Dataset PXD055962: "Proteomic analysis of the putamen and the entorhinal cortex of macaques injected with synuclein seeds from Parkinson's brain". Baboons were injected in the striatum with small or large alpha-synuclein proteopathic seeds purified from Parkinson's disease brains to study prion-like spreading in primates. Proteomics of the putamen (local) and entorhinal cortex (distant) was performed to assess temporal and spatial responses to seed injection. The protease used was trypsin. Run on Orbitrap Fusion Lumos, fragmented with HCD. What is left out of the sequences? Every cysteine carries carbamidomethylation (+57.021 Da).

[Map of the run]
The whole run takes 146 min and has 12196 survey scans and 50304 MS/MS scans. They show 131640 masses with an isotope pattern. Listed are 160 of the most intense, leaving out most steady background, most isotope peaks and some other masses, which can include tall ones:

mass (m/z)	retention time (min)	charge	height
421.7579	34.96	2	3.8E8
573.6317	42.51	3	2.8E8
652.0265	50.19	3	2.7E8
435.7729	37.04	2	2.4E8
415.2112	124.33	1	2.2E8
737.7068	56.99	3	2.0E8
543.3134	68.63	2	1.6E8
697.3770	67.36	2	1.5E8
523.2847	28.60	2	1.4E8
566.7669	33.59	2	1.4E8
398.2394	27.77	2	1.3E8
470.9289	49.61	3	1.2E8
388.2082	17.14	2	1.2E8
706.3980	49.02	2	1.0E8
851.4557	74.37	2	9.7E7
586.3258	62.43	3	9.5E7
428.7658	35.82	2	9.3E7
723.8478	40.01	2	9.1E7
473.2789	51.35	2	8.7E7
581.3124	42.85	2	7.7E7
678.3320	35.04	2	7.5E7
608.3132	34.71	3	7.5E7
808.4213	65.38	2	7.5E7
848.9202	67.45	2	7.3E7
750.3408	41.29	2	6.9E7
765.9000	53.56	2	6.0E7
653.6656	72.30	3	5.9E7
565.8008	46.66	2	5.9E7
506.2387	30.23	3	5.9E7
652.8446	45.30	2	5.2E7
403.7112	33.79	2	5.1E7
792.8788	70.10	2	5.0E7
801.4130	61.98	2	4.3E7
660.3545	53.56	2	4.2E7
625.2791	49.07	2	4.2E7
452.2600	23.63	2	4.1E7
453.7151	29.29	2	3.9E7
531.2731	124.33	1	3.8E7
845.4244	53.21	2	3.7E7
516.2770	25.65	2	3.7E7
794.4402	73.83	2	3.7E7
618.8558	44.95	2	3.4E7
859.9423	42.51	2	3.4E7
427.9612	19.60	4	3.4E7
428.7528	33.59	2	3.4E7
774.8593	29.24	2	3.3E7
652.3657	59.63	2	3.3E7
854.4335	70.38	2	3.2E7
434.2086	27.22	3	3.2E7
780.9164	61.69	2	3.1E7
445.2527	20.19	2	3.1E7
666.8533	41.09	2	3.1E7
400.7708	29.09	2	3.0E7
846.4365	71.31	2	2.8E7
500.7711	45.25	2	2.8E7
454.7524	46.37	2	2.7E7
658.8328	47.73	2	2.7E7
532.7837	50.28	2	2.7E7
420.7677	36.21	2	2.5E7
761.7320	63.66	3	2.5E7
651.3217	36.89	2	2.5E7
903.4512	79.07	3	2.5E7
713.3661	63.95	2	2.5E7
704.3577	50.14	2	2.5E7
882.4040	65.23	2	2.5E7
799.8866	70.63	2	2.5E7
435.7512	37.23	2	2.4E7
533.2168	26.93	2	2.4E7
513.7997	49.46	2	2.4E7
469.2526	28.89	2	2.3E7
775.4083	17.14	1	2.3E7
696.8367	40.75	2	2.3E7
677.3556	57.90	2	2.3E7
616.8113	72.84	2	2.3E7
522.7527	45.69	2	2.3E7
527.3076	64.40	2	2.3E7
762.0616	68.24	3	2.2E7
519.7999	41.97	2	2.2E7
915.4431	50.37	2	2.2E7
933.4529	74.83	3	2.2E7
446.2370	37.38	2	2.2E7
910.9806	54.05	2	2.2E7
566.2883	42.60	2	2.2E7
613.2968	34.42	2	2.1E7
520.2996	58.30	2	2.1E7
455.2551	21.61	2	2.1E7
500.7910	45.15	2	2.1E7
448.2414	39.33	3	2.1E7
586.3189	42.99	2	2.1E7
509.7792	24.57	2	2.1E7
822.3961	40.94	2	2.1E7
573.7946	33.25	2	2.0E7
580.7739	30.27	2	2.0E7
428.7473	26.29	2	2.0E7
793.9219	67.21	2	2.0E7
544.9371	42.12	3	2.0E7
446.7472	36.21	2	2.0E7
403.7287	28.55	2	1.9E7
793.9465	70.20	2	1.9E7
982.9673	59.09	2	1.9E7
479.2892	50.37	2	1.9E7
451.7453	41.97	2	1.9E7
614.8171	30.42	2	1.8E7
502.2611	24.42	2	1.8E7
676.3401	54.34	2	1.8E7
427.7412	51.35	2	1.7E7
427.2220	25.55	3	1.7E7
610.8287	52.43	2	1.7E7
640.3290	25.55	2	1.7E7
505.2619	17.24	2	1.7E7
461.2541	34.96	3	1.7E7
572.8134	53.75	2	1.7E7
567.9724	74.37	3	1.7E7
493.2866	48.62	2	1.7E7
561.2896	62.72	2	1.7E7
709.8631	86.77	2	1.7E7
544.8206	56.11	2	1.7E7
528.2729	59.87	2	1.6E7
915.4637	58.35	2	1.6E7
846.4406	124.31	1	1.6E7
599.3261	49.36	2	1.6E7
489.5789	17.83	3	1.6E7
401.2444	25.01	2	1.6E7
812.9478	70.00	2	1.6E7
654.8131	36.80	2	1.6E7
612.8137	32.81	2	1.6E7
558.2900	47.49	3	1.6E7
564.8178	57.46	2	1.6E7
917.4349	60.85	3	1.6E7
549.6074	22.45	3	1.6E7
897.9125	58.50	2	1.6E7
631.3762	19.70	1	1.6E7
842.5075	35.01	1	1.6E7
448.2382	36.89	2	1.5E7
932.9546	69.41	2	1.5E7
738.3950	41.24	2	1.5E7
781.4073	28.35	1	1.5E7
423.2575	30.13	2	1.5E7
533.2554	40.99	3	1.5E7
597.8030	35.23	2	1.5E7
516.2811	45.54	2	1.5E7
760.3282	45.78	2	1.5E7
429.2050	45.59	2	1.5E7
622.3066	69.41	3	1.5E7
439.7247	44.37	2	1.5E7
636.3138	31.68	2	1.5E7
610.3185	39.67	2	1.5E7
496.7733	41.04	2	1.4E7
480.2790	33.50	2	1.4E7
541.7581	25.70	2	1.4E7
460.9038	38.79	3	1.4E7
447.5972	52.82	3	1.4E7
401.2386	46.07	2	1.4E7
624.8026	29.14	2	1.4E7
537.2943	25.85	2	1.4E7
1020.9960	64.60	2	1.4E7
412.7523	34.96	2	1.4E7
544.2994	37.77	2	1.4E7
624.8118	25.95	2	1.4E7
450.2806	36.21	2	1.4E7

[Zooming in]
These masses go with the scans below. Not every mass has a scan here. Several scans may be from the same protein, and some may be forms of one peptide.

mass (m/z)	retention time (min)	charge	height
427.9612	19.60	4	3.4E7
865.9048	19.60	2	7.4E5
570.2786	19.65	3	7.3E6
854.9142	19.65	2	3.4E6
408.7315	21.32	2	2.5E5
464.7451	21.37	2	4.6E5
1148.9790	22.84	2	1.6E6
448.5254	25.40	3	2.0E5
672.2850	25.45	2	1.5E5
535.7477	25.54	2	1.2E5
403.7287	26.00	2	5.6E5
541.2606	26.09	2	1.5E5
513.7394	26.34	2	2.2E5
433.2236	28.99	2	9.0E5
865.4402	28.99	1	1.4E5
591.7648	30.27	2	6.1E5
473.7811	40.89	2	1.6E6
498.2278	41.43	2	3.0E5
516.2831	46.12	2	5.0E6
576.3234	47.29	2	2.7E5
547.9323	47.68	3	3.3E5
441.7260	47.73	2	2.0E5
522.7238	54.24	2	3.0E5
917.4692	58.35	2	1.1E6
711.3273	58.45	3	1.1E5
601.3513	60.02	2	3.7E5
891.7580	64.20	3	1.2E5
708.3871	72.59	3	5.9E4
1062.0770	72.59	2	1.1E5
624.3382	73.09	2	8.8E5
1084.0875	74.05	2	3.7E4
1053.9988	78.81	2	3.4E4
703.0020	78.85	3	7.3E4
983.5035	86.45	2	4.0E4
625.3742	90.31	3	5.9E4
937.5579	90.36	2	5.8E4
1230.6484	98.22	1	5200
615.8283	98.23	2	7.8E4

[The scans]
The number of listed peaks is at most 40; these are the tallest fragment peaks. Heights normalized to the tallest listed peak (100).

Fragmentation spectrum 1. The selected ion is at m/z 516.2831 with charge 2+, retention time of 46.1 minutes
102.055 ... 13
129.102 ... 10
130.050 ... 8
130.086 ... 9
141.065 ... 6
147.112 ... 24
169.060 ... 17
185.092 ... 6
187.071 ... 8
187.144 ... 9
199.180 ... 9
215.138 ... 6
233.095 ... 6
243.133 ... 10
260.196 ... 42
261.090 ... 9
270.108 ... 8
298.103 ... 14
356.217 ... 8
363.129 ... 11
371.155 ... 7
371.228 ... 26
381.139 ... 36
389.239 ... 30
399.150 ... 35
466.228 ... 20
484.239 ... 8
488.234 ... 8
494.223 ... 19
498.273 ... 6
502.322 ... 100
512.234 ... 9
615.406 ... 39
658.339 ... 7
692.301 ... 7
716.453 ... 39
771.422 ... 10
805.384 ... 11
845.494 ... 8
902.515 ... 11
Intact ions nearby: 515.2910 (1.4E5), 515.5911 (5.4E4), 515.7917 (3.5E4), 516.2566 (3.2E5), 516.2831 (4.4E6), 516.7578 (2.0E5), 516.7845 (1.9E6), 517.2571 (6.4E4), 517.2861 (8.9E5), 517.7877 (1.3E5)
Best hit: EGETIIELK, confident, 99%
Peak identities: 147.112 (y1+) | 260.196 (y2+) | 389.239 (y3+) | 502.322 (y4+) | 615.406 (y5+) | 716.453 (y6+) | 845.494 (y7+) | 902.515 (y8+) | 187.071 (b2+) | 129.102 (y1-H2O+) | 130.086 (y1-NH3+) | 371.228 (y3-H2O+) | 169.060 (b2-H2O+) | 298.103 (b3-H2O+) | 399.150 (b4-H2O+) | 512.234 (b5-H2O+) | 102.055 (a1+) | 187.144 (internal TI-CO) | 215.138 (internal TI) | 243.133 (internal IE) | 356.217 (internal IIE)

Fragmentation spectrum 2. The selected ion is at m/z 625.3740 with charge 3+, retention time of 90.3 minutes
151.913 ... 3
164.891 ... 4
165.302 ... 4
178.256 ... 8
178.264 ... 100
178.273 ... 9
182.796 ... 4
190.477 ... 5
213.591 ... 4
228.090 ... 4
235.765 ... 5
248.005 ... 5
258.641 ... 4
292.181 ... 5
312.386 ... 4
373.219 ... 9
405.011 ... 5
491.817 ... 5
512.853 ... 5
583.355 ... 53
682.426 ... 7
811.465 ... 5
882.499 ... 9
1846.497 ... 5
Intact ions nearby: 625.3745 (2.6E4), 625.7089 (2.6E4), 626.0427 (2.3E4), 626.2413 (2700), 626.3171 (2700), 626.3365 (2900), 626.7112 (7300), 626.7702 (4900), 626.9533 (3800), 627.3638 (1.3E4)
Best hit: LSPAVLLQGLAEVPIPTR, probable, 90%
Peak identities: 373.219 (y3+) | 583.355 (y5+) | 292.181 (y5++) | 682.426 (y6+) | 811.465 (y7+) | 882.499 (y8+)

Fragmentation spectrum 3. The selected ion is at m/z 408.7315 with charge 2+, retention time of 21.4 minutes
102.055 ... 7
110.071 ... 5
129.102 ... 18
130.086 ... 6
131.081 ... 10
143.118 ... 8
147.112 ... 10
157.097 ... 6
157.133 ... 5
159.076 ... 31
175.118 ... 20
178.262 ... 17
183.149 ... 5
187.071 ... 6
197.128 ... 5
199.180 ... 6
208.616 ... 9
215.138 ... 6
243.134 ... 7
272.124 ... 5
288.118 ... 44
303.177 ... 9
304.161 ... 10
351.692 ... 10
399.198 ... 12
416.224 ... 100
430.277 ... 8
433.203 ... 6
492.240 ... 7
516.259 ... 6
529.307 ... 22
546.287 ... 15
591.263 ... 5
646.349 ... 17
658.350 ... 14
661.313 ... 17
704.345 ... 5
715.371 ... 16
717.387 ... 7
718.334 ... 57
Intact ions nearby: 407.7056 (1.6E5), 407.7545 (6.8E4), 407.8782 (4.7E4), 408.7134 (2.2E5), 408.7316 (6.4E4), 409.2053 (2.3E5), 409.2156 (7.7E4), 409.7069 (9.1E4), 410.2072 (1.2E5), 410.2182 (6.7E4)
Best hit: VASEALAR, probable, 90%
Peak identities: 175.118 (y1+) | 430.277 (y4+) | 646.349 (y6+) | 717.387 (y7+) | 143.118 (a2+) | 102.055 (Imm-E)
Looks chimeric with: VGDLEER/2 at m/z 409.21, with 157.097 (b2+) | 272.124 (b3+) | 304.161 (y2+) | 433.203 (y3+) | 546.287 (y4+) | 661.313 (y5+) | 718.334 (y6+)

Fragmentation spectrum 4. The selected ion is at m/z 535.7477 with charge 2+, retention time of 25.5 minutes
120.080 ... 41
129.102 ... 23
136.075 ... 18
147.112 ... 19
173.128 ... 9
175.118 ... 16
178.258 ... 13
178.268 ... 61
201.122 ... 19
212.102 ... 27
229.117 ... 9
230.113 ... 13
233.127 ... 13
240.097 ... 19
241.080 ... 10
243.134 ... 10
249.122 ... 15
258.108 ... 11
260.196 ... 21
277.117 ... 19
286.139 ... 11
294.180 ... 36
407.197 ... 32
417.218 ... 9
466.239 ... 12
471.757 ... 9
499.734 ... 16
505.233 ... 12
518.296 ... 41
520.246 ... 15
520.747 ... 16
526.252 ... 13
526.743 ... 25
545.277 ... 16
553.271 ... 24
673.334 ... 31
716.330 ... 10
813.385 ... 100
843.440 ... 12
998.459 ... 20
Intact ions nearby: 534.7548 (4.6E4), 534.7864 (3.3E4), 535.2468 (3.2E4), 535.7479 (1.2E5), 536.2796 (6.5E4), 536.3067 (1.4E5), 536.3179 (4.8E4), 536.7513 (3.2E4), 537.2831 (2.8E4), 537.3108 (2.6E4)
Best hit: QEPYSAGYR, confident, 99%
Peak identities: 175.118 (y1+) | 466.239 (y4+) | 553.271 (y5+) | 716.330 (y6+) | 813.385 (y7+) | 407.197 (y7++) | 258.108 (b2+) | 240.097 (b2-H2O+) | 241.080 (b2-NH3+) | 230.113 (a2+) | 526.743 (precursor-H2O++) | 136.075 (Imm-Y)

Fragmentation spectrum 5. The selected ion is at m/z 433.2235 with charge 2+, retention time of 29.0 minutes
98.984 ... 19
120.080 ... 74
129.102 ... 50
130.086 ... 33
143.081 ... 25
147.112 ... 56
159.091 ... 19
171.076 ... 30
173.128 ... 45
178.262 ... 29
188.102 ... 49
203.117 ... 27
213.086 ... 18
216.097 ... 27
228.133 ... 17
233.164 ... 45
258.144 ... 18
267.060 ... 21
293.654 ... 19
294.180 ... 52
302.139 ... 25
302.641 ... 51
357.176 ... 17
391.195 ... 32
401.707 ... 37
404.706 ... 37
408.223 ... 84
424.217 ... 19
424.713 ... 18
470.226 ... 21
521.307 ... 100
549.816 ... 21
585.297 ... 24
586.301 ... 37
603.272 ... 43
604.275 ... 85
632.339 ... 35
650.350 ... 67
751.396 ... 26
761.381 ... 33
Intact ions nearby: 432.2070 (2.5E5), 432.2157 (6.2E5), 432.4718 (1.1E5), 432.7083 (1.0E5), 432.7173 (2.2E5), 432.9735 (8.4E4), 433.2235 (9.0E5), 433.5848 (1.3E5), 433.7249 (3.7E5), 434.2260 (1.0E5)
Best hit: NTEINFK, confident, 99%
Peak identities: 147.112 (y1+) | 294.180 (y2+) | 408.223 (y3+) | 521.307 (y4+) | 650.350 (y5+) | 751.396 (y6+) | 216.097 (b2+) | 129.102 (y1-H2O+) | 130.086 (y1-NH3+) | 391.195 (y3-NH3+) | 632.339 (y5-H2O+) | 188.102 (a2+) | 424.217 (precursor-H2O++) | 424.713 (precursor-NH3++) | 228.133 (internal IN) | 357.176 (internal EIN) | 120.080 (Imm-F)

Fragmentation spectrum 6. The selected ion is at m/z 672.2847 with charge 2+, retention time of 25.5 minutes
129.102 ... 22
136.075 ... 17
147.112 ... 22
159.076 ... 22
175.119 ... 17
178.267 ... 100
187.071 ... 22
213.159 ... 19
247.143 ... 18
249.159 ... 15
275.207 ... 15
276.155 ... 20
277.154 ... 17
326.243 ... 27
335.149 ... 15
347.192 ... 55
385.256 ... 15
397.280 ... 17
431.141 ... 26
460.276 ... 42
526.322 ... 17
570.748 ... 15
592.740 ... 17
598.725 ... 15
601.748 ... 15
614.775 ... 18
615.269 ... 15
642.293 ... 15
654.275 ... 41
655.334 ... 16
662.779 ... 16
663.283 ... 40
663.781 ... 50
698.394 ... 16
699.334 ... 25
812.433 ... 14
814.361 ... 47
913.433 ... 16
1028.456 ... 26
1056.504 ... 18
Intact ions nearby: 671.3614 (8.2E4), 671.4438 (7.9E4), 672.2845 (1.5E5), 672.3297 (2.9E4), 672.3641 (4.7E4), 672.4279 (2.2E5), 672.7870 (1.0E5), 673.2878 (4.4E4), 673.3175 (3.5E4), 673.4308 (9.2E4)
Best hit: DAEDVDLNHCR, confident, 99%
Peak identities: 175.119 (y1+) | 335.149 (y2+) | 699.334 (y5+) | 814.361 (y6+) | 913.433 (y7+) | 1028.456 (y8+) | 614.775 (y10++) | 187.071 (b2+) | 431.141 (b4+) | 159.076 (a2+) | 663.283 (precursor-H2O++) | 663.781 (precursor-H2O++ 13C)

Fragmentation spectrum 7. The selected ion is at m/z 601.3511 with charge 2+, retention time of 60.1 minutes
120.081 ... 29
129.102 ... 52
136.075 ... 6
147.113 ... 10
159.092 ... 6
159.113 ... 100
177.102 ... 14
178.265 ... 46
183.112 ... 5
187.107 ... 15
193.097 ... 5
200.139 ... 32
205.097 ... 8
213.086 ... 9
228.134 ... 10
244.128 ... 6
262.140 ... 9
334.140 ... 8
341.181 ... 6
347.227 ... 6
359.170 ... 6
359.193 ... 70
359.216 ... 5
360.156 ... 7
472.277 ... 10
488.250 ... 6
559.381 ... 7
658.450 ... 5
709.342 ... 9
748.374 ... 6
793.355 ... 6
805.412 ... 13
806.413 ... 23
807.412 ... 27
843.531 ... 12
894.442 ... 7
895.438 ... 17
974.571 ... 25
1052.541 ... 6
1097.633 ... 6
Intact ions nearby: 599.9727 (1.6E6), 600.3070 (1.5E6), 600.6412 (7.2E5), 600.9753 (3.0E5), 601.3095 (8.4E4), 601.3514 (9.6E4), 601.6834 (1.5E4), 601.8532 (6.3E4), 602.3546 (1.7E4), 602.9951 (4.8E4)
Best hit: NLMNAVVLTVK, confident, 99%
Peak identities: 147.113 (y1+) | 347.227 (y3+) | 559.381 (y5+) | 658.450 (y6+) | 843.531 (y8+) | 974.571 (y9+) | 228.134 (b2+) | 359.170 (b3+) | 129.102 (y1-H2O+) | 200.139 (a2+)

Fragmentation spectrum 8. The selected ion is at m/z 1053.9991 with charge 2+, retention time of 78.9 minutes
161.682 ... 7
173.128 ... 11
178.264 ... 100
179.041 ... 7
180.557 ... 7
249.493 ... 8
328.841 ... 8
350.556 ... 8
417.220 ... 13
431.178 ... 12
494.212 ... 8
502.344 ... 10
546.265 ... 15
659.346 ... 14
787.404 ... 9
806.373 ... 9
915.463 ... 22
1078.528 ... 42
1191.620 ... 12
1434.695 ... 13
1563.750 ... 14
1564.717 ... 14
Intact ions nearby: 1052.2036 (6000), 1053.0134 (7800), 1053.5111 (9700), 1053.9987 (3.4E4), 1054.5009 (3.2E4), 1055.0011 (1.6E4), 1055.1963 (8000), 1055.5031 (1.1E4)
Best hit: SIDDLEDQLYQQLEQNR, confident, 99%
Peak identities: 417.220 (y3+) | 546.265 (y4+) | 659.346 (y5+) | 787.404 (y6+) | 915.463 (y7+) | 1078.528 (y8+) | 1191.620 (y9+) | 1434.695 (y11+) | 1563.750 (y12+) | 431.178 (b4+) | 173.128 (a2+)

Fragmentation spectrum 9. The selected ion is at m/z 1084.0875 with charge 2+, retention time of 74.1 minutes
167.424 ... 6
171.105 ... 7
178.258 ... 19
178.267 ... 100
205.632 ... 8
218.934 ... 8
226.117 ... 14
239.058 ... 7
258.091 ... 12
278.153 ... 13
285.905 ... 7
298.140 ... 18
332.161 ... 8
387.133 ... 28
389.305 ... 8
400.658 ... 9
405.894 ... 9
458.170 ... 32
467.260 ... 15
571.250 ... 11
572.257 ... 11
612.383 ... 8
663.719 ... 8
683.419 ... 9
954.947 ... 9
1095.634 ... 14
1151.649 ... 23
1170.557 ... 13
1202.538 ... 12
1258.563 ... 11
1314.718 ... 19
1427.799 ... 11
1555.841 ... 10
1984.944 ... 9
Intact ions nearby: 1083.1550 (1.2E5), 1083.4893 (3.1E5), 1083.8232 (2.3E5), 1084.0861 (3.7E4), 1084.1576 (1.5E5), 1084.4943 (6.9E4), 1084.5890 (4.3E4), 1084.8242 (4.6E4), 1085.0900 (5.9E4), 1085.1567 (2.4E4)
Best hit: CLPQIQLYGPTNVAPIINR, probable, 90%
Peak identities: 612.383 (y5+) | 683.419 (y6+) | 1151.649 (y11+) | 1314.718 (y12+) | 1427.799 (y13+) | 1555.841 (y14+)

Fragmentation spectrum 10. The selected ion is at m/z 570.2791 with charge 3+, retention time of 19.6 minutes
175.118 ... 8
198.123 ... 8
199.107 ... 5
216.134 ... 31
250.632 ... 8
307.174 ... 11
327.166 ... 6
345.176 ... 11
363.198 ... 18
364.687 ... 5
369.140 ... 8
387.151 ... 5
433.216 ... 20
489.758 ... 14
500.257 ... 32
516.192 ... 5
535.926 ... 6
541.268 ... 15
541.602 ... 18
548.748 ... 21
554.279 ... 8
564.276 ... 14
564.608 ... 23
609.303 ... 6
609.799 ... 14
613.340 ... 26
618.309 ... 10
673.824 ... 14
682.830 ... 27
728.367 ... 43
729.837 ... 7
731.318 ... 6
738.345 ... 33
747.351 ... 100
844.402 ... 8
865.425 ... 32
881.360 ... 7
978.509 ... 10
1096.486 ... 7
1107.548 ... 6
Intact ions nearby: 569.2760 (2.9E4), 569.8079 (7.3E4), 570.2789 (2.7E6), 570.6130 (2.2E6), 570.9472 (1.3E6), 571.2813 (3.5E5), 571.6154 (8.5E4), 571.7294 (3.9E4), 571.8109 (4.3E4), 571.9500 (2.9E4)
Best hit: SKEEQELHDIHSTR, confident, 99%
Peak identities: 175.118 (y1+) | 363.198 (y3+) | 500.257 (y4+) | 250.632 (y4++) | 613.340 (y5+) | 307.174 (y5++) | 728.367 (y6+) | 364.687 (y6++) | 865.425 (y7+) | 433.216 (y7++) | 978.509 (y8+) | 489.758 (y8++) | 1107.548 (y9+) | 554.279 (y9++) | 618.309 (y10++) | 682.830 (y11++) | 747.351 (y12++) | 541.268 (y13+++) | 216.134 (b2+) | 345.176 (b3+) | 731.318 (b6+) | 844.402 (b7+) | 1096.486 (b9+) | 548.748 (b9++) | 673.824 (b11++) | 609.303 (y10-H2O++) | 609.799 (y10-NH3++) | 738.345 (y12-H2O++) | 198.123 (b2-H2O+) | 199.107 (b2-NH3+) | 327.166 (b3-H2O+) | 564.276 (precursor-H2O+++) | 564.608 (precursor-NH3+++) | 369.140 (internal EEQ-H2O) | 387.151 (internal EEQ) | 516.192 (internal EEQE) | 541.602 (y13+++ 13C)

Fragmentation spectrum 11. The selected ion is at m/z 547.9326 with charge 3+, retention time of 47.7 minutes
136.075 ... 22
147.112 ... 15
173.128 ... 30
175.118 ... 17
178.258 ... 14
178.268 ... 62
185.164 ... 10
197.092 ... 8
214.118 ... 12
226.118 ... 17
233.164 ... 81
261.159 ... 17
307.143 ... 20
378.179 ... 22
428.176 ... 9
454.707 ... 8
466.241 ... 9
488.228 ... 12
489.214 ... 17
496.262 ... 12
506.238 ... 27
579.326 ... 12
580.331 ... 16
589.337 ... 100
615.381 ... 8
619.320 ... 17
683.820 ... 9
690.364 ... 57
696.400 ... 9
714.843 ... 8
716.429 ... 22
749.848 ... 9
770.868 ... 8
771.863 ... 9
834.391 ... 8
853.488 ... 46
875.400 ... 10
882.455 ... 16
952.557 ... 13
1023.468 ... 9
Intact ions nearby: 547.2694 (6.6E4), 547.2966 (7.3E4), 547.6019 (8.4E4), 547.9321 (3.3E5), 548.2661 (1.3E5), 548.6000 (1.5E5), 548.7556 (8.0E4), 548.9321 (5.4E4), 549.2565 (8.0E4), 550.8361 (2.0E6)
Best hit: VNQIGSVTEAIQACK + an aluminium ion in place of three protons (+23.958 Da) (site open), probable, 90%
Peak identities: 147.112 (y1+) | 307.143 (y2+) | 378.179 (y3+) | 506.238 (y4+) | 619.320 (y5+) | 690.364 (y6+) | 714.843 (y13++) | 771.863 (y14++) | 214.118 (b2+) | 1023.468 (b10+) | 488.228 (y4-H2O+) | 489.214 (y4-NH3+) | 197.092 (b2-NH3+)

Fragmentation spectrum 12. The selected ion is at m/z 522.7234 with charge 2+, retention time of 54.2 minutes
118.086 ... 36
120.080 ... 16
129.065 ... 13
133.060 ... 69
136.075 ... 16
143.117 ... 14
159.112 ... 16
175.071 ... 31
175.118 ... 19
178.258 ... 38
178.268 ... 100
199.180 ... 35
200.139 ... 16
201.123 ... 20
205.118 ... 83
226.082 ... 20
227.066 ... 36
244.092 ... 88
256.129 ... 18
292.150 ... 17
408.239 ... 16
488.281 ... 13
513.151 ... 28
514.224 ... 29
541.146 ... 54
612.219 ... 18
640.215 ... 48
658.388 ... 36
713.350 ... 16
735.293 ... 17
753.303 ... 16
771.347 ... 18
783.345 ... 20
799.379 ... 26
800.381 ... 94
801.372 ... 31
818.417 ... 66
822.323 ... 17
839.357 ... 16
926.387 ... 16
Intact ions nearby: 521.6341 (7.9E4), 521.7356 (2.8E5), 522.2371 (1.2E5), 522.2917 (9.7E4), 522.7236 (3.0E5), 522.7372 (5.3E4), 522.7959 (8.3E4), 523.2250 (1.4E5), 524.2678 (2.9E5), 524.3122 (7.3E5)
Best hit: QSDPHSMDK, unlikely, 30%; else QDSPHSMDK, unlikely, 25%; else anything else, possible, 45%
Peak identities (top candidate): no assignments

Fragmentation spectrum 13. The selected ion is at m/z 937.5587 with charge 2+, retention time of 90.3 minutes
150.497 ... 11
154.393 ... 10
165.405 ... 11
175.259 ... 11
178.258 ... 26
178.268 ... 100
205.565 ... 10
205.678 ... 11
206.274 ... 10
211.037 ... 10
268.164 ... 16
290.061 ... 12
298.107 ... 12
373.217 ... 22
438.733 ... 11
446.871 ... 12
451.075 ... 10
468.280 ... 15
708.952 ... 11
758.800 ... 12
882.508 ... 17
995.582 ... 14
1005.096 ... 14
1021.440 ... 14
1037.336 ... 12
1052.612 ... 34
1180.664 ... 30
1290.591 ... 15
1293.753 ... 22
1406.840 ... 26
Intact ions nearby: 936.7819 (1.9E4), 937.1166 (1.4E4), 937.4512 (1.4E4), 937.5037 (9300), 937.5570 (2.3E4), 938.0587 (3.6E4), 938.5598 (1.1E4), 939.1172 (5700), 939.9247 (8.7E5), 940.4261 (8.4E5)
Best hit: LSPAVLLQGLAEVPIPTR, probable, 90%
Peak identities: 373.217 (y3+) | 882.508 (y8+) | 995.582 (y9+) | 1052.612 (y10+) | 1180.664 (y11+) | 1293.753 (y12+) | 1406.840 (y13+) | 468.280 (b5+) | 268.164 (internal PAV)

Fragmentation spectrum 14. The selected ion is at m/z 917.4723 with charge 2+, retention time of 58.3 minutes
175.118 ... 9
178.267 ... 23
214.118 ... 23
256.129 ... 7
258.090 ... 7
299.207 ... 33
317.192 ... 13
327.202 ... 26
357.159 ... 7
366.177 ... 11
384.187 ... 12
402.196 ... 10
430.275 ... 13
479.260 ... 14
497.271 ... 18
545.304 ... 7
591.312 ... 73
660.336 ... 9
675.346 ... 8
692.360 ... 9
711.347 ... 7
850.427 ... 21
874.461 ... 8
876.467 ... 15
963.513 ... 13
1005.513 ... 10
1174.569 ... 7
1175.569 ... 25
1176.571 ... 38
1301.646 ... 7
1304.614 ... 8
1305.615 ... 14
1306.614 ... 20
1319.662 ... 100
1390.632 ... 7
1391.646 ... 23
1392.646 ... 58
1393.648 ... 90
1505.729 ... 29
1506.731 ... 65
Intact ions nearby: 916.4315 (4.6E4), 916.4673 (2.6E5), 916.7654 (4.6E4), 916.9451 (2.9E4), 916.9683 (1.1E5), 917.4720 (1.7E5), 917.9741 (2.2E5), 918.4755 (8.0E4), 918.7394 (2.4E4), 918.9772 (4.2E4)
Best hit: GATATLPCVLGTTPPSYK, probable, 90%
Peak identities: 591.312 (y5+) | 692.360 (y6+) | 850.427 (y8+) | 963.513 (y9+) | 1319.662 (y12+) | 660.336 (y12++) | 402.196 (b5+) | 1301.646 (y12-H2O+) | 384.187 (b5-H2O+) | 497.271 (b6-H2O+) | 357.159 (internal PCV)

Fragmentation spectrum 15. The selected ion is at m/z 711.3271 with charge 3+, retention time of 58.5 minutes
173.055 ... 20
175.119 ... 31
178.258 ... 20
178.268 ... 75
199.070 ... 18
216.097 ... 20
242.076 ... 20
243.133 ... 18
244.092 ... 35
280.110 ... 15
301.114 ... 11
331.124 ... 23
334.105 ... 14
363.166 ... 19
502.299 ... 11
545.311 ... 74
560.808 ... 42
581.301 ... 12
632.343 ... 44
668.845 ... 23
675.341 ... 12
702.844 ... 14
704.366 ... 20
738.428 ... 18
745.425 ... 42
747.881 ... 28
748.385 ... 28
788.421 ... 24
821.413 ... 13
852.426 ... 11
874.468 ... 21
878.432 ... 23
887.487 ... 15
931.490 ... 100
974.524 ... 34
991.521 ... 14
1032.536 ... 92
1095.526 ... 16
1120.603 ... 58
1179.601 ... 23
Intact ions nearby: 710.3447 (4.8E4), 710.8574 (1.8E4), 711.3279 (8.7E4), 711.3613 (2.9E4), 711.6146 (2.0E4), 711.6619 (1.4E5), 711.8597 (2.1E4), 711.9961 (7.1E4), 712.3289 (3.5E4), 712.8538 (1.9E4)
Best hit: DSGACFSASEPDAVHVVLDR, probable, 90%
Peak identities: 175.119 (y1+) | 502.299 (y4+) | 738.428 (y6+) | 1120.603 (y10+) | 560.808 (y10++) | 668.845 (y12++) | 704.366 (y13++) | 747.881 (y14++) | 821.413 (y15++) | 331.124 (b4+) | 242.076 (b3-H2O+) | 216.097 (internal SGA) | 748.385 (y14++ 13C)

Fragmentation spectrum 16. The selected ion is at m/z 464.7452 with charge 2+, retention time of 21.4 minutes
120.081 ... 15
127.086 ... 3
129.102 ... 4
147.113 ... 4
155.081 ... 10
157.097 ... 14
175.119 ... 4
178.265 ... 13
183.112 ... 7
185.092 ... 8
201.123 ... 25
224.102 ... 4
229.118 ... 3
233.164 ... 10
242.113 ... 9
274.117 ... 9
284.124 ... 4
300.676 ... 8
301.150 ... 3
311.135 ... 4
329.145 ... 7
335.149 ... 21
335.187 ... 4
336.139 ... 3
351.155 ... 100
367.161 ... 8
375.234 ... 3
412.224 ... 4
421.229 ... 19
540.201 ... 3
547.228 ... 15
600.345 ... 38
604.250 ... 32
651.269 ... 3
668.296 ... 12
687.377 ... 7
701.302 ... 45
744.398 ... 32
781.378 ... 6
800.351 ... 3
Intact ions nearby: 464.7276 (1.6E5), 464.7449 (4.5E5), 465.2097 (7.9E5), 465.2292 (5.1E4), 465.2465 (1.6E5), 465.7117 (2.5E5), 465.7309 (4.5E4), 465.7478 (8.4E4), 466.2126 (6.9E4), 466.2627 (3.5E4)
Best hit: SPGSPQLSR, confident, 99%
Peak identities: 175.119 (y1+) | 375.234 (y3+) | 600.345 (y5+) | 300.676 (y5++) | 687.377 (y6+) | 744.398 (y7+) | 421.229 (y8++) | 185.092 (b2+) | 242.113 (b3+) | 329.145 (b4+) | 335.187 (y6-H2O++) | 412.224 (y8-H2O++) | 224.102 (b3-H2O+) | 311.135 (b4-H2O+) | 157.097 (a2+) | 301.150 (a4+)

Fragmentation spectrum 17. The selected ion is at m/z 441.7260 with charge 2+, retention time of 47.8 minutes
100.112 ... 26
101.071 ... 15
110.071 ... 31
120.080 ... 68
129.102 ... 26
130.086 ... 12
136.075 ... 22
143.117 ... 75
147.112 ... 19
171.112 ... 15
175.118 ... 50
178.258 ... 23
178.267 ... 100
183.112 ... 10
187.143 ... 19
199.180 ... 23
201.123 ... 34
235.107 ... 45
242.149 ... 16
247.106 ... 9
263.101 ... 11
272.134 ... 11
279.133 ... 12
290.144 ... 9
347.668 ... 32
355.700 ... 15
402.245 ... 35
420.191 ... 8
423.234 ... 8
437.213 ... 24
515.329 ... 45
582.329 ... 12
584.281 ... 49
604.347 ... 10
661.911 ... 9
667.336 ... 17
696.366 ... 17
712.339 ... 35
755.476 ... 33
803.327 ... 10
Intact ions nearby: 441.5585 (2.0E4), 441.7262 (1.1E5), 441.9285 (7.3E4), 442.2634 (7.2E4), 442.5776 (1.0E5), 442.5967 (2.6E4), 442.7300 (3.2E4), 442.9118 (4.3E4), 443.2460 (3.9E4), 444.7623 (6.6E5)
Best hit: GIQFFDR, confident, 99%
Peak identities: 175.118 (y1+) | 290.144 (y2+) | 437.213 (y3+) | 584.281 (y4+) | 712.339 (y5+) | 171.112 (b2+) | 272.134 (y2-H2O+) | 347.668 (y5-H2O++) | 143.117 (a2+) | 101.071 (Imm-Q) | 120.080 (Imm-F)

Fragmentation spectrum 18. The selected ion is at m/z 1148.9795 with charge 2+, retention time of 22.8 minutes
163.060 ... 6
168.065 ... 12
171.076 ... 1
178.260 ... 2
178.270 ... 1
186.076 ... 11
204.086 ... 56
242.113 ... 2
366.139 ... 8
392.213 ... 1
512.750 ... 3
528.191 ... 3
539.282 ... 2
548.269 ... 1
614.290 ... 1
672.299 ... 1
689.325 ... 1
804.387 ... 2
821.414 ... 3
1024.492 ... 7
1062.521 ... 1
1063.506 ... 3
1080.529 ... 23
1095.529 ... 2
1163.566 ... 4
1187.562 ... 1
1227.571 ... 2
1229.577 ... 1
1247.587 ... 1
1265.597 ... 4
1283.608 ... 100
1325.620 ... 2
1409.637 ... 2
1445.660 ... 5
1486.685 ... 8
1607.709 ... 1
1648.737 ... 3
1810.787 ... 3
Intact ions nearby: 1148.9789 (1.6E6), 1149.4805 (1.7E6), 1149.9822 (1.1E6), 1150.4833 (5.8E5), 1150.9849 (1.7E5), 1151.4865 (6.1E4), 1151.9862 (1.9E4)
Best hit: STAPAN[Glycan:HexNAc2Hex5]FSSAK, probable, 90%
Peak identities: 392.213 (y4+) | 539.282 (y5+) | 821.414 (y8+) | 689.325 (b7+) | 804.387 (y8-NH3+) | 171.076 (b2-H2O+) | 242.113 (b3-H2O+) | 672.299 (b7-NH3+) | 168.065 (HexNAc-2H2O) | 186.076 (HexNAc-H2O) | 204.086 (HexNAc) | 366.139 (HexHexNAc) | 528.191 (Hex2HexNAc) | 1080.529 (Y0+) | 1283.608 (Y1+) | 1486.685 (Y2+) | 1648.737 (Y3+) | 1810.787 (Y4+)

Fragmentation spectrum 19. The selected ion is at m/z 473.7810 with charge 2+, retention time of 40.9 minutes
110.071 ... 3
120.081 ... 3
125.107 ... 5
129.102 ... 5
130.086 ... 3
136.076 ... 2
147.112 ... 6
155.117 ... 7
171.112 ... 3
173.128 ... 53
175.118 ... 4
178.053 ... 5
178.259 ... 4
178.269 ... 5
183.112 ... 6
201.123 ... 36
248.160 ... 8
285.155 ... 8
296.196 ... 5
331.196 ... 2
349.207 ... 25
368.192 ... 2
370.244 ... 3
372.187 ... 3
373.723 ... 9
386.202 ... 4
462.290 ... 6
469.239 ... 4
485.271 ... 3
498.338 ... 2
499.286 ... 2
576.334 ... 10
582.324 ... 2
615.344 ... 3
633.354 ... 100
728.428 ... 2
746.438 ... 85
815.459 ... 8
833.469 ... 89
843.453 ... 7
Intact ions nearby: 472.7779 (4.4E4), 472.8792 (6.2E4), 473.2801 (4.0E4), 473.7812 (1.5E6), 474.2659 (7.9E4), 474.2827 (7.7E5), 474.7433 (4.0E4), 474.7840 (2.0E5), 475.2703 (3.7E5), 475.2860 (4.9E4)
Best hit: LSIGNITTK, confident, 99%
Peak identities: 147.112 (y1+) | 248.160 (y2+) | 349.207 (y3+) | 462.290 (y4+) | 576.334 (y5+) | 633.354 (y6+) | 746.438 (y7+) | 373.723 (y7++) | 833.469 (y8+) | 201.123 (b2+) | 485.271 (b5+) | 129.102 (y1-H2O+) | 130.086 (y1-NH3+) | 331.196 (y3-H2O+) | 615.344 (y6-H2O+) | 728.428 (y7-H2O+) | 815.459 (y8-H2O+) | 183.112 (b2-H2O+) | 296.196 (b3-H2O+) | 173.128 (a2+) | 171.112 (internal IG) | 285.155 (internal IGN) | 372.187 (internal SIGN) | 386.202 (internal GNIT)

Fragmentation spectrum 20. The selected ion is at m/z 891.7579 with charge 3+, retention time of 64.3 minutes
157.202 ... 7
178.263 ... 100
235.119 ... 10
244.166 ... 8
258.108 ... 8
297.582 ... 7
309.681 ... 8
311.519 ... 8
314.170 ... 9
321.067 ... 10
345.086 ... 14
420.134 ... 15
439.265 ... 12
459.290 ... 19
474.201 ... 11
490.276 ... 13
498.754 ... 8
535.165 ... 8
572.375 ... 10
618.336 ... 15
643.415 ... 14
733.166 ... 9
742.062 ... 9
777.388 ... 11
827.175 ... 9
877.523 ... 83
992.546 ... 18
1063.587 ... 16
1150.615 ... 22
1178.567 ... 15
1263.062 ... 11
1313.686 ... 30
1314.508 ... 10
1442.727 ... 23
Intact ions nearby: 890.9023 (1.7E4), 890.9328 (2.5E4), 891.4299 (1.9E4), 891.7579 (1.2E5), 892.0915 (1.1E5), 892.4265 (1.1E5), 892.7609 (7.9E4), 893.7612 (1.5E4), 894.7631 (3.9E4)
Best hit: AALDCCVVDVQEYSADPHAIAGALK, probable, 90%
Peak identities: 459.290 (y5+) | 572.375 (y6+) | 643.415 (y7+) | 877.523 (y9+) | 439.265 (y9++) | 992.546 (y10+) | 1063.587 (y11+) | 1150.615 (y12+) | 1313.686 (y13+) | 1442.727 (y14+) | 777.388 (y15-NH3++) | 235.119 (internal PH) | 258.108 (internal QE) | 314.170 (internal VVD) | 321.067 (internal CC) | 420.134 (internal CCV) | 474.201 (internal CVVD) | 490.276 (internal PHAIA) | 535.165 (internal DCCV)

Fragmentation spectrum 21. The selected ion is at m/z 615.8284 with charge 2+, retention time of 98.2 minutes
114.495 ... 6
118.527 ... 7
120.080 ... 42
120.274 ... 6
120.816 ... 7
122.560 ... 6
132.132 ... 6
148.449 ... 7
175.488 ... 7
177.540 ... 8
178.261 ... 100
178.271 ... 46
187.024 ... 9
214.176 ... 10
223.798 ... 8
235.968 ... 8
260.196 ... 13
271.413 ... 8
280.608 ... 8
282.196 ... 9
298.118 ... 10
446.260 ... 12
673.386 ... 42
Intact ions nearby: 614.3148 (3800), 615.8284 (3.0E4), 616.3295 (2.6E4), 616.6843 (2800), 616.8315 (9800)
Best hit: [Gln->pyro-Glu]-QWFINIADIK, probable, 90%
Peak identities: 260.196 (y2+) | 446.260 (y4+) | 673.386 (y6+) | 298.118 (b2+) | 120.080 (Imm-F)

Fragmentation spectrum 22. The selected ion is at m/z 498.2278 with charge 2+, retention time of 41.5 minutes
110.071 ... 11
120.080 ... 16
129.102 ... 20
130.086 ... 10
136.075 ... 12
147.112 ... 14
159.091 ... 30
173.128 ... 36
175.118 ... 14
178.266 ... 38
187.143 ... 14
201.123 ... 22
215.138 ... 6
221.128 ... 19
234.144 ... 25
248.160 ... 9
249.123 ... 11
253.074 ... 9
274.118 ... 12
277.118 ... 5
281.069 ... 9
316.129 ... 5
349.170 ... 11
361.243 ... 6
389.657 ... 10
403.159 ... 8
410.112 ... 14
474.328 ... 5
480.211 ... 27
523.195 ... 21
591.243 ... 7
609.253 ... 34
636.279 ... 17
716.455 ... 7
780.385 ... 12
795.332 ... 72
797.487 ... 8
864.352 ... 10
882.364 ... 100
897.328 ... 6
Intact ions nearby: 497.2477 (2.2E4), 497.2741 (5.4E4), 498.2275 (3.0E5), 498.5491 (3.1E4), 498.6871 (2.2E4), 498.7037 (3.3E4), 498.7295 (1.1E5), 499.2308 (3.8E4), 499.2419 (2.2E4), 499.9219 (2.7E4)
Best hit: ISWEMDSK, confident, 99%
Peak identities: 147.112 (y1+) | 234.144 (y2+) | 349.170 (y3+) | 480.211 (y4+) | 609.253 (y5+) | 795.332 (y6+) | 882.364 (y7+) | 201.123 (b2+) | 129.102 (y1-H2O+) | 130.086 (y1-NH3+) | 591.243 (y5-H2O+) | 389.657 (y6-NH3++) | 864.352 (y7-H2O+) | 173.128 (a2+) | 274.118 (internal SW) | 316.129 (internal WE) | 403.159 (internal SWE) | 159.091 (Imm-W)

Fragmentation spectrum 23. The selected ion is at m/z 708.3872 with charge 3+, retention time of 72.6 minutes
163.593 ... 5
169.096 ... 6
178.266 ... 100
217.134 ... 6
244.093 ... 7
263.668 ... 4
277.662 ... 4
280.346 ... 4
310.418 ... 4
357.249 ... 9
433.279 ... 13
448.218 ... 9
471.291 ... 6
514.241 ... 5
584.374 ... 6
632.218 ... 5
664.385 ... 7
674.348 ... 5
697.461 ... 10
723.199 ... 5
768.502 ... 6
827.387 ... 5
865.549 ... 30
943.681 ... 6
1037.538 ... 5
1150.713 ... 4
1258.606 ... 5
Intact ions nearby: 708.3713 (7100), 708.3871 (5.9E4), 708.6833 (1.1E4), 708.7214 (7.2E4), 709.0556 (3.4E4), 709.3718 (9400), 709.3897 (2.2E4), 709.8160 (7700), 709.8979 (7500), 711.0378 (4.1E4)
Best hit: FPTLTNINENNPALLNPIK, probable, 90%
Peak identities: 357.249 (y3+) | 471.291 (y4+) | 584.374 (y5+) | 697.461 (y6+) | 768.502 (y7+) | 865.549 (y8+) | 433.279 (y8++) | 674.348 (b6+) | 1258.606 (b11+) | 217.134 (a2+)

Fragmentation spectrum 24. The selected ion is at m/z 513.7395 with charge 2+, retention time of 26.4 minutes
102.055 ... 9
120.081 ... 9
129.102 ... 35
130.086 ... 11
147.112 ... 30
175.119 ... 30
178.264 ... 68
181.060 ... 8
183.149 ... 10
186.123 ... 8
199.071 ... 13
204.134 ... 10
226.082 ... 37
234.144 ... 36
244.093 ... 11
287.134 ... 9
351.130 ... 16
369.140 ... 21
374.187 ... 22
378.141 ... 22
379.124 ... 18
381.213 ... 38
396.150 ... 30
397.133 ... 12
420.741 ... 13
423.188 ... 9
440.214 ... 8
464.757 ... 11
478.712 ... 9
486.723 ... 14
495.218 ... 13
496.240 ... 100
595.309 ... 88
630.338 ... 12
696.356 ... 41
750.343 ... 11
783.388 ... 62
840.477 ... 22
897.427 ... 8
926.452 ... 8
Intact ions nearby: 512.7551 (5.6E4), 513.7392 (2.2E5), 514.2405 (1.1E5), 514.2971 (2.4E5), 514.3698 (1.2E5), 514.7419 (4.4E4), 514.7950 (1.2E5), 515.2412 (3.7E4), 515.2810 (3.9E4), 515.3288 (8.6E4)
Best hit: ENSTVDFSK, confident, 99%
Peak identities: 147.112 (y1+) | 234.144 (y2+) | 381.213 (y3+) | 496.240 (y4+) | 595.309 (y5+) | 696.356 (y6+) | 783.388 (y7+) | 897.427 (y8+) | 244.093 (b2+) | 129.102 (y1-H2O+) | 130.086 (y1-NH3+) | 440.214 (y8-H2O++) | 226.082 (b2-H2O+) | 102.055 (a1+) | 120.081 (Imm-F)

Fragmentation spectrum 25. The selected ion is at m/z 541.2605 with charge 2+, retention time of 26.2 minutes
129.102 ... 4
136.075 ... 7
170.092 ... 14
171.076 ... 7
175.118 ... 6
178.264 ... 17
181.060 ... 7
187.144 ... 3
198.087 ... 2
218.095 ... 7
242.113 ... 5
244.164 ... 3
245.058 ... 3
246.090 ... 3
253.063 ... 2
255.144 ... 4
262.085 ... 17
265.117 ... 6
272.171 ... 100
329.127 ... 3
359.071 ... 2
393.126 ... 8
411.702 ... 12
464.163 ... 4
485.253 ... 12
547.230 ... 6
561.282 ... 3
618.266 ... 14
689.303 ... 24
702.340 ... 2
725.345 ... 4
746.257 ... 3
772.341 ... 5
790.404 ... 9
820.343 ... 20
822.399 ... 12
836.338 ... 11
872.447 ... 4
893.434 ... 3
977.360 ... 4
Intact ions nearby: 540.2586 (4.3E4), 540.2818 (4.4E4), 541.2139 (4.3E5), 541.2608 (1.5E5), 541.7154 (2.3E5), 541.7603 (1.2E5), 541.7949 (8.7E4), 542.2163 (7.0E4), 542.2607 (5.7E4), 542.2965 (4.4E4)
Best hit: STAPAN[Deamidated]FSSAK, likely, 75%; else anything else, unlikely, 25%
Peak identities: 725.345 (y7+) | 822.399 (y8+) | 411.702 (y8++) | 893.434 (y9+) | 129.102 (y1-H2O+) | 171.076 (b2-H2O+) | 242.113 (b3-H2O+)

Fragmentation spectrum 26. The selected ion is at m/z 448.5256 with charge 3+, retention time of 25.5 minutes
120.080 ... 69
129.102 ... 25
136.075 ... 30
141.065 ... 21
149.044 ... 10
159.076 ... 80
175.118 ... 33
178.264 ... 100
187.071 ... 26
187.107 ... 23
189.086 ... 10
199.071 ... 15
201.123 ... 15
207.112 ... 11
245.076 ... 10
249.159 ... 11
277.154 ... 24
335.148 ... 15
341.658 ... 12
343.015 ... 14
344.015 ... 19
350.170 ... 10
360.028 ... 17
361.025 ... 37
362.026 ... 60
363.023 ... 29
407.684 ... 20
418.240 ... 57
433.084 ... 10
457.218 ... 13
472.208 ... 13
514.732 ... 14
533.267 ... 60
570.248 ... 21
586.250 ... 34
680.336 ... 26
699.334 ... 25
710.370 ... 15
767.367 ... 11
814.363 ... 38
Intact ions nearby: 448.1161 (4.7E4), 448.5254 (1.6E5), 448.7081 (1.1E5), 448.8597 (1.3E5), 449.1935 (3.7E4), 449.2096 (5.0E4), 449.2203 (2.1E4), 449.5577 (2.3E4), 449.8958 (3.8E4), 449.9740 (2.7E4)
The same neutral mass as scan 6, in a different charge state and at about the same time. The peaks in common include scan 6's b2+, y1+, y2+, y5+ and y6+.
Best hit: DAEDVDLNHCR, confident, 99%
Peak identities: 175.118 (y1+) | 335.148 (y2+) | 472.208 (y3+) | 586.250 (y4+) | 699.334 (y5+) | 350.170 (y5++) | 814.363 (y6+) | 407.684 (y6++) | 457.218 (y7++) | 514.732 (y8++) | 187.071 (b2+) | 341.658 (y5-NH3++) | 570.248 (y9-H2O++) | 159.076 (a2+)

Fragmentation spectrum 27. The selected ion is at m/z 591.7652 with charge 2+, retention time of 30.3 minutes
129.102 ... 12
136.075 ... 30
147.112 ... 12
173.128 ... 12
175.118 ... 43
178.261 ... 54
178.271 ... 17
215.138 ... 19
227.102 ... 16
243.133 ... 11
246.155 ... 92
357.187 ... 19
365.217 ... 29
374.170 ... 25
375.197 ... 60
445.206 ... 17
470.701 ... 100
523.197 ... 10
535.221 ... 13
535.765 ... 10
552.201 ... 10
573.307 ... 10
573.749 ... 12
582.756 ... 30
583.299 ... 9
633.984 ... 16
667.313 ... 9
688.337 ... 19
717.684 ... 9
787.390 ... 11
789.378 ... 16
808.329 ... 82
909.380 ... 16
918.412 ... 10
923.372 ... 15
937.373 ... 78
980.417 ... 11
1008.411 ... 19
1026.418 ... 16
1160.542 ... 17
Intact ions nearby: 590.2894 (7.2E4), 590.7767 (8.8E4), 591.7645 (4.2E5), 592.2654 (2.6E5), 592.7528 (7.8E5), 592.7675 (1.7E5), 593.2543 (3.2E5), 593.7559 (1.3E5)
Best hit: IEEELGDEAR with a sodium ion in place of a proton (+21.982 Da); the site is not settled, probable, 90%
Peak identities: 175.118 (y1+) | 246.155 (y2+) | 375.197 (y3+) | 789.378 (y7+) | 470.701 (y8++) | 535.221 (y9++) | 243.133 (b2+) | 523.197 (b4+) | 808.329 (b7+) | 937.373 (b8+) | 1008.411 (b9+) | 357.187 (y3-H2O+) | 923.372 (y8-NH3+) | 215.138 (a2+) | 909.380 (a8+) | 980.417 (a9+) | 582.756 (precursor-H2O++)

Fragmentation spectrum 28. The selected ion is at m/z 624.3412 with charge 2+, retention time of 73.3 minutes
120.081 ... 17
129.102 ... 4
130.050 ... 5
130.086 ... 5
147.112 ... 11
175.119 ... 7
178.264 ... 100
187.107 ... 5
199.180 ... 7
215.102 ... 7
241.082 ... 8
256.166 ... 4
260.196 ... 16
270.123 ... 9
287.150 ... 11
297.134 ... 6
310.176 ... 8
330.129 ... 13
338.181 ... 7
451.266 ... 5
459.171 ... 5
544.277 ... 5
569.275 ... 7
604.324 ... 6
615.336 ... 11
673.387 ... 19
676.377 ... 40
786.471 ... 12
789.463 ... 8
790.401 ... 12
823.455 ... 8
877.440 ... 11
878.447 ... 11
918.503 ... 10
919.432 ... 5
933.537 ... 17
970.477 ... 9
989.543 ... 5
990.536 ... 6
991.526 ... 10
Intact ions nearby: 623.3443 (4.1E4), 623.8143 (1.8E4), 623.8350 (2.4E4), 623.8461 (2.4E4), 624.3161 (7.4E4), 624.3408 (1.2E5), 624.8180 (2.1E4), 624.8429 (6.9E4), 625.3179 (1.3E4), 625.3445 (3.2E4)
Best hit: QWFINIADIK, confident, 99%
Peak identities: 147.112 (y1+) | 260.196 (y2+) | 673.387 (y6+) | 786.471 (y7+) | 933.537 (y8+) | 129.102 (y1-H2O+) | 130.086 (y1-NH3+) | 297.134 (b2-H2O+) | 970.477 (b8-H2O+) | 287.150 (a2+) | 615.336 (precursor-H2O++) | 120.081 (Imm-F)

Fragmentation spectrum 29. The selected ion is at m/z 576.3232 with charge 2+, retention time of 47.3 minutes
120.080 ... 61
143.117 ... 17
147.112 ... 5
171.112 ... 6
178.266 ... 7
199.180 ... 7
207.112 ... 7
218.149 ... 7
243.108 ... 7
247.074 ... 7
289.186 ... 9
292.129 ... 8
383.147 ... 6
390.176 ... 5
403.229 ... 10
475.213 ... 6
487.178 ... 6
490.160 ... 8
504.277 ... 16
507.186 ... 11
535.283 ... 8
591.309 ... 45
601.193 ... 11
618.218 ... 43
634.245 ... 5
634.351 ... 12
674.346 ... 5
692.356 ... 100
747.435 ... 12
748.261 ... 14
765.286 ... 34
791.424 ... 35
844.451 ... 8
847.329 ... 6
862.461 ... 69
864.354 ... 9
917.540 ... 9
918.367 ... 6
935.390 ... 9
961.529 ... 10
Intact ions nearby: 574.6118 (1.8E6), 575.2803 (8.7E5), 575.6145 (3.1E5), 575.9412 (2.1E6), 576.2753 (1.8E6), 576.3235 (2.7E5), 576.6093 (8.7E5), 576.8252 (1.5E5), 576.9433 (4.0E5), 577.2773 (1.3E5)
Best hit: AYGLLVATTSR, probable, 90%
Peak identities: 535.283 (y5+) | 634.351 (y6+) | 747.435 (y7+) | 917.540 (y9+) | 292.129 (b3+) | 207.112 (a2+)

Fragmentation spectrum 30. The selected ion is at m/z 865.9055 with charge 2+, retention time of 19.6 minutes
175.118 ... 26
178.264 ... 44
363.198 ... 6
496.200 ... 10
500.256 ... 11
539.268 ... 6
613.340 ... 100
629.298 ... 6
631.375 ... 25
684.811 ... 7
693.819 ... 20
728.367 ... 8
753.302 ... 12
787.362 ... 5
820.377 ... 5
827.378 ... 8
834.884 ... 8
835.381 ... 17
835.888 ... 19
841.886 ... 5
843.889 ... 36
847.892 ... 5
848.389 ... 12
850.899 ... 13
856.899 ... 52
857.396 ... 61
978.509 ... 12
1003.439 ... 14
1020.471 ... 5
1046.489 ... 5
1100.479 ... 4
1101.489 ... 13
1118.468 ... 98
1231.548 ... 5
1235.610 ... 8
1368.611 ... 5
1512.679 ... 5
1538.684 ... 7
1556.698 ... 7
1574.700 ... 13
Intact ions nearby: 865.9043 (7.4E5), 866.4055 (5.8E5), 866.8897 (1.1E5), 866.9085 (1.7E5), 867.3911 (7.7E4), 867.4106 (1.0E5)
Compared with scan 10, the neutral mass is about 21.98 Da heavier. The peaks in common include that scan's y1+, y3+, y4+, y5+, y6+ and y8+. Moved by the same mass, divided by the ion's charge: that scan's b6+ to 753.302, b9+ to 1118.468, b11++ to 684.811.
Best hit: SKEEQELHDIHSTR, carrying a sodium ion in place of a proton (+21.982 Da) at an undetermined site, probable, 90%
Peak identities: 175.118 (y1+) | 363.198 (y3+) | 500.256 (y4+) | 613.340 (y5+) | 728.367 (y6+) | 978.509 (y8+) | 1235.610 (y10+) | 496.200 (b4+) | 753.302 (b6+) | 1003.439 (b8+) | 1118.468 (b9+) | 1231.548 (b10+) | 1368.611 (b11+) | 684.811 (b11++) | 1556.698 (b13+) | 1538.684 (b13-H2O+) | 856.899 (precursor-H2O++) | 857.396 (precursor-NH3++)

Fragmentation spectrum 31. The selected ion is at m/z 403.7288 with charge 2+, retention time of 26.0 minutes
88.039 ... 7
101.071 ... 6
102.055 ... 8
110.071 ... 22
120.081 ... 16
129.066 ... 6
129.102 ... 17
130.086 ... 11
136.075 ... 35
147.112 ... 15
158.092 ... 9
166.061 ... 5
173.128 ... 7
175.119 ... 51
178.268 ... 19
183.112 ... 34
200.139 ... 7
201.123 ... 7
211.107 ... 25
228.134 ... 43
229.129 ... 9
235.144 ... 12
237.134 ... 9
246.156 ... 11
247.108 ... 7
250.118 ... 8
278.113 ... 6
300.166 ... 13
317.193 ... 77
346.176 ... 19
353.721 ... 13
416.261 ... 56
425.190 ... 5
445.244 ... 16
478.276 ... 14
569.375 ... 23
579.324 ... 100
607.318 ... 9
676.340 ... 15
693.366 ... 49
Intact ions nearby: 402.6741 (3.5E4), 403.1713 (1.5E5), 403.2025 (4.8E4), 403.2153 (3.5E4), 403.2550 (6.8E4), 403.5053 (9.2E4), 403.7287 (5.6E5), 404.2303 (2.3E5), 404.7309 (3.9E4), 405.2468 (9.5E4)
Best hit: LNYVAAR, confident, 99%
Peak identities: 175.119 (y1+) | 246.156 (y2+) | 317.193 (y3+) | 416.261 (y4+) | 579.324 (y5+) | 693.366 (y6+) | 228.134 (b2+) | 158.092 (y1-NH3+) | 229.129 (y2-NH3+) | 300.166 (y3-NH3+) | 676.340 (y6-NH3+) | 211.107 (b2-NH3+) | 200.139 (a2+) | 250.118 (internal NY-CO) | 278.113 (internal NY) | 136.075 (Imm-Y)

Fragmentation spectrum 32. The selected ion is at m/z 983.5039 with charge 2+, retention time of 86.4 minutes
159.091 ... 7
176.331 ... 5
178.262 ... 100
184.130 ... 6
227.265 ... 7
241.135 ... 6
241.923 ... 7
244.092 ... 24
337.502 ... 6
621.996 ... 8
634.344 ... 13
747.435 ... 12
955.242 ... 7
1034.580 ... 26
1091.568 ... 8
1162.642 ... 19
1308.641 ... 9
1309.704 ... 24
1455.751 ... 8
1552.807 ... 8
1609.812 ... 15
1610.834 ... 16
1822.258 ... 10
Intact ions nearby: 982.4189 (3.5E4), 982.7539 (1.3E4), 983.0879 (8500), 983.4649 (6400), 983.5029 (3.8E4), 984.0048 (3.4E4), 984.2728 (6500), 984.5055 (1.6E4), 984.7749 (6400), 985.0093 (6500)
Best hit: DQLGGWFQSSLLTSVATR, probable, 90%
Peak identities: 634.344 (y6+) | 747.435 (y7+) | 1034.580 (y10+) | 1162.642 (y11+) | 1309.704 (y12+) | 1552.807 (y14+) | 1609.812 (y15+) | 244.092 (b2+) | 159.091 (Imm-W)

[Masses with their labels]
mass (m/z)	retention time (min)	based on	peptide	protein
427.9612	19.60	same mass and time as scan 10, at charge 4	SKEEQELHDIHSTR	GPM6A
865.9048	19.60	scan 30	SKEEQELHDIHSTR, carrying a sodium ion in place of a proton (+21.982 Da) at an undetermined site	GPM6A
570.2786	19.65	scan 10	SKEEQELHDIHSTR	GPM6A
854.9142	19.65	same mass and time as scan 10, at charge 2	SKEEQELHDIHSTR	GPM6A
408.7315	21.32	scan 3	VASEALAR	INPP1
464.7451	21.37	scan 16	SPGSPQLSR	SYN3
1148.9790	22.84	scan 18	STAPAN[Glycan:HexNAc2Hex5]FSSAK	CD47
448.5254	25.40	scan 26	DAEDVDLNHCR	Protein phosphatase 1 regulatory subunit 7 (A0A096ND99)
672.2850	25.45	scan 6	DAEDVDLNHCR	Protein phosphatase 1 regulatory subunit 7 (A0A096ND99)
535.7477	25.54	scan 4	QEPYSAGYR	ArfGAP with dual PH domains 1 (A0A8I5R2R1)
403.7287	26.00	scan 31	LNYVAAR	CTNNA2
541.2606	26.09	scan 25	STAPAN[Deamidated]FSSAK (uncertain)	CD47, if the peptide is right
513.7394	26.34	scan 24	ENSTVDFSK	SLC4A10
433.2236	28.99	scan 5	NTEINFK	FABP3
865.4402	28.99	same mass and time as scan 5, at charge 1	NTEINFK	FABP3
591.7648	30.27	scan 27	IEEELGDEAR + a sodium ion in place of a proton (+21.982 Da) (site open)	ENO2
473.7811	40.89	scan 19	LSIGNITTK	NECAP1
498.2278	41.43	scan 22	ISWEMDSK	PHYHIPL
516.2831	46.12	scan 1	EGETIIELK	CD47
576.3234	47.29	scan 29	AYGLLVATTSR	NRXN3
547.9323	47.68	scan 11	VNQIGSVTEAIQACK with an aluminium ion in place of three protons (+23.958 Da); the site is not settled	ENO2
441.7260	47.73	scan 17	GIQFFDR	SLC4A10
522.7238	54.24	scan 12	QSDPHSMDK (only a guess)	a variant or close relative of SLC4A10, if the peptide is right
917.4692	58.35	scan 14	GATATLPCVLGTTPPSYK	HAPLN2
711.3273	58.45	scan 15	DSGACFSASEPDAVHVVLDR	GATD1
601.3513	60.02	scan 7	NLMNAVVLTVK	CTNNA2
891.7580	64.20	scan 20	AALDCCVVDVQEYSADPHAIAGALK	ARHGAP44
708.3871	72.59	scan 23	FPTLTNINENNPALLNPIK	ND5
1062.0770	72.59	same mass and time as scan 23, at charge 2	FPTLTNINENNPALLNPIK	ND5
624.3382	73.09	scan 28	QWFINIADIK	IARS2
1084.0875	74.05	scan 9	CLPQIQLYGPTNVAPIINR	CPNE6
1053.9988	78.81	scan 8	SIDDLEDQLYQQLEQNR	a variant or close relative of Tropomyosin 3 (A0A2I3NB83)
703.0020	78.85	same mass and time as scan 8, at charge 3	SIDDLEDQLYQQLEQNR	a variant or close relative of Tropomyosin 3 (A0A2I3NB83)
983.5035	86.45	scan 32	DQLGGWFQSSLLTSVATR	IARS2
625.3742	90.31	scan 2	LSPAVLLQGLAEVPIPTR	SLC4A10
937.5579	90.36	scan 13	LSPAVLLQGLAEVPIPTR	SLC4A10
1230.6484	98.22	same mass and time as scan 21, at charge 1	[Gln->pyro-Glu]-QWFINIADIK	IARS2
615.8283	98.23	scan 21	[Gln->pyro-Glu]-QWFINIADIK	IARS2

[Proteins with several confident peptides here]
- Scans 1 and 18: 2 peptides of Leukocyte surface antigen CD47 (CD47, A0A096NQZ6, Papio anubis). These scans cover residues 75-85 and 122-130 of its 323 residues. Scan 25 may belong here too.
- Scans 2, 13, 17 and 24: 3 peptides of Anion exchange protein (SLC4A10, A0A2I3MM53, Papio anubis). These scans cover residues 278-286, 352-369 and 952-958 of its 1136 residues. Scan 12 may belong here too.
- Scans 7 and 31: 2 peptides of Catenin alpha-2 (CTNNA2, A0A2I3M703, Papio anubis). These scans cover residues 186-192 and 871-881 of its 953 residues.
- Scans 11 and 27: 2 peptides of phosphopyruvate hydratase (ENO2, A0A096MTX5, Papio anubis). These scans cover residues 344-358 and 413-422 of its 434 residues.
- Scans 21, 28 and 32: 2 peptides of Isoleucine--tRNA ligase, mitochondrial (IARS2, A0A096NAX3, Papio anubis). These scans cover residues 480-489 and 626-643 of its 1012 residues.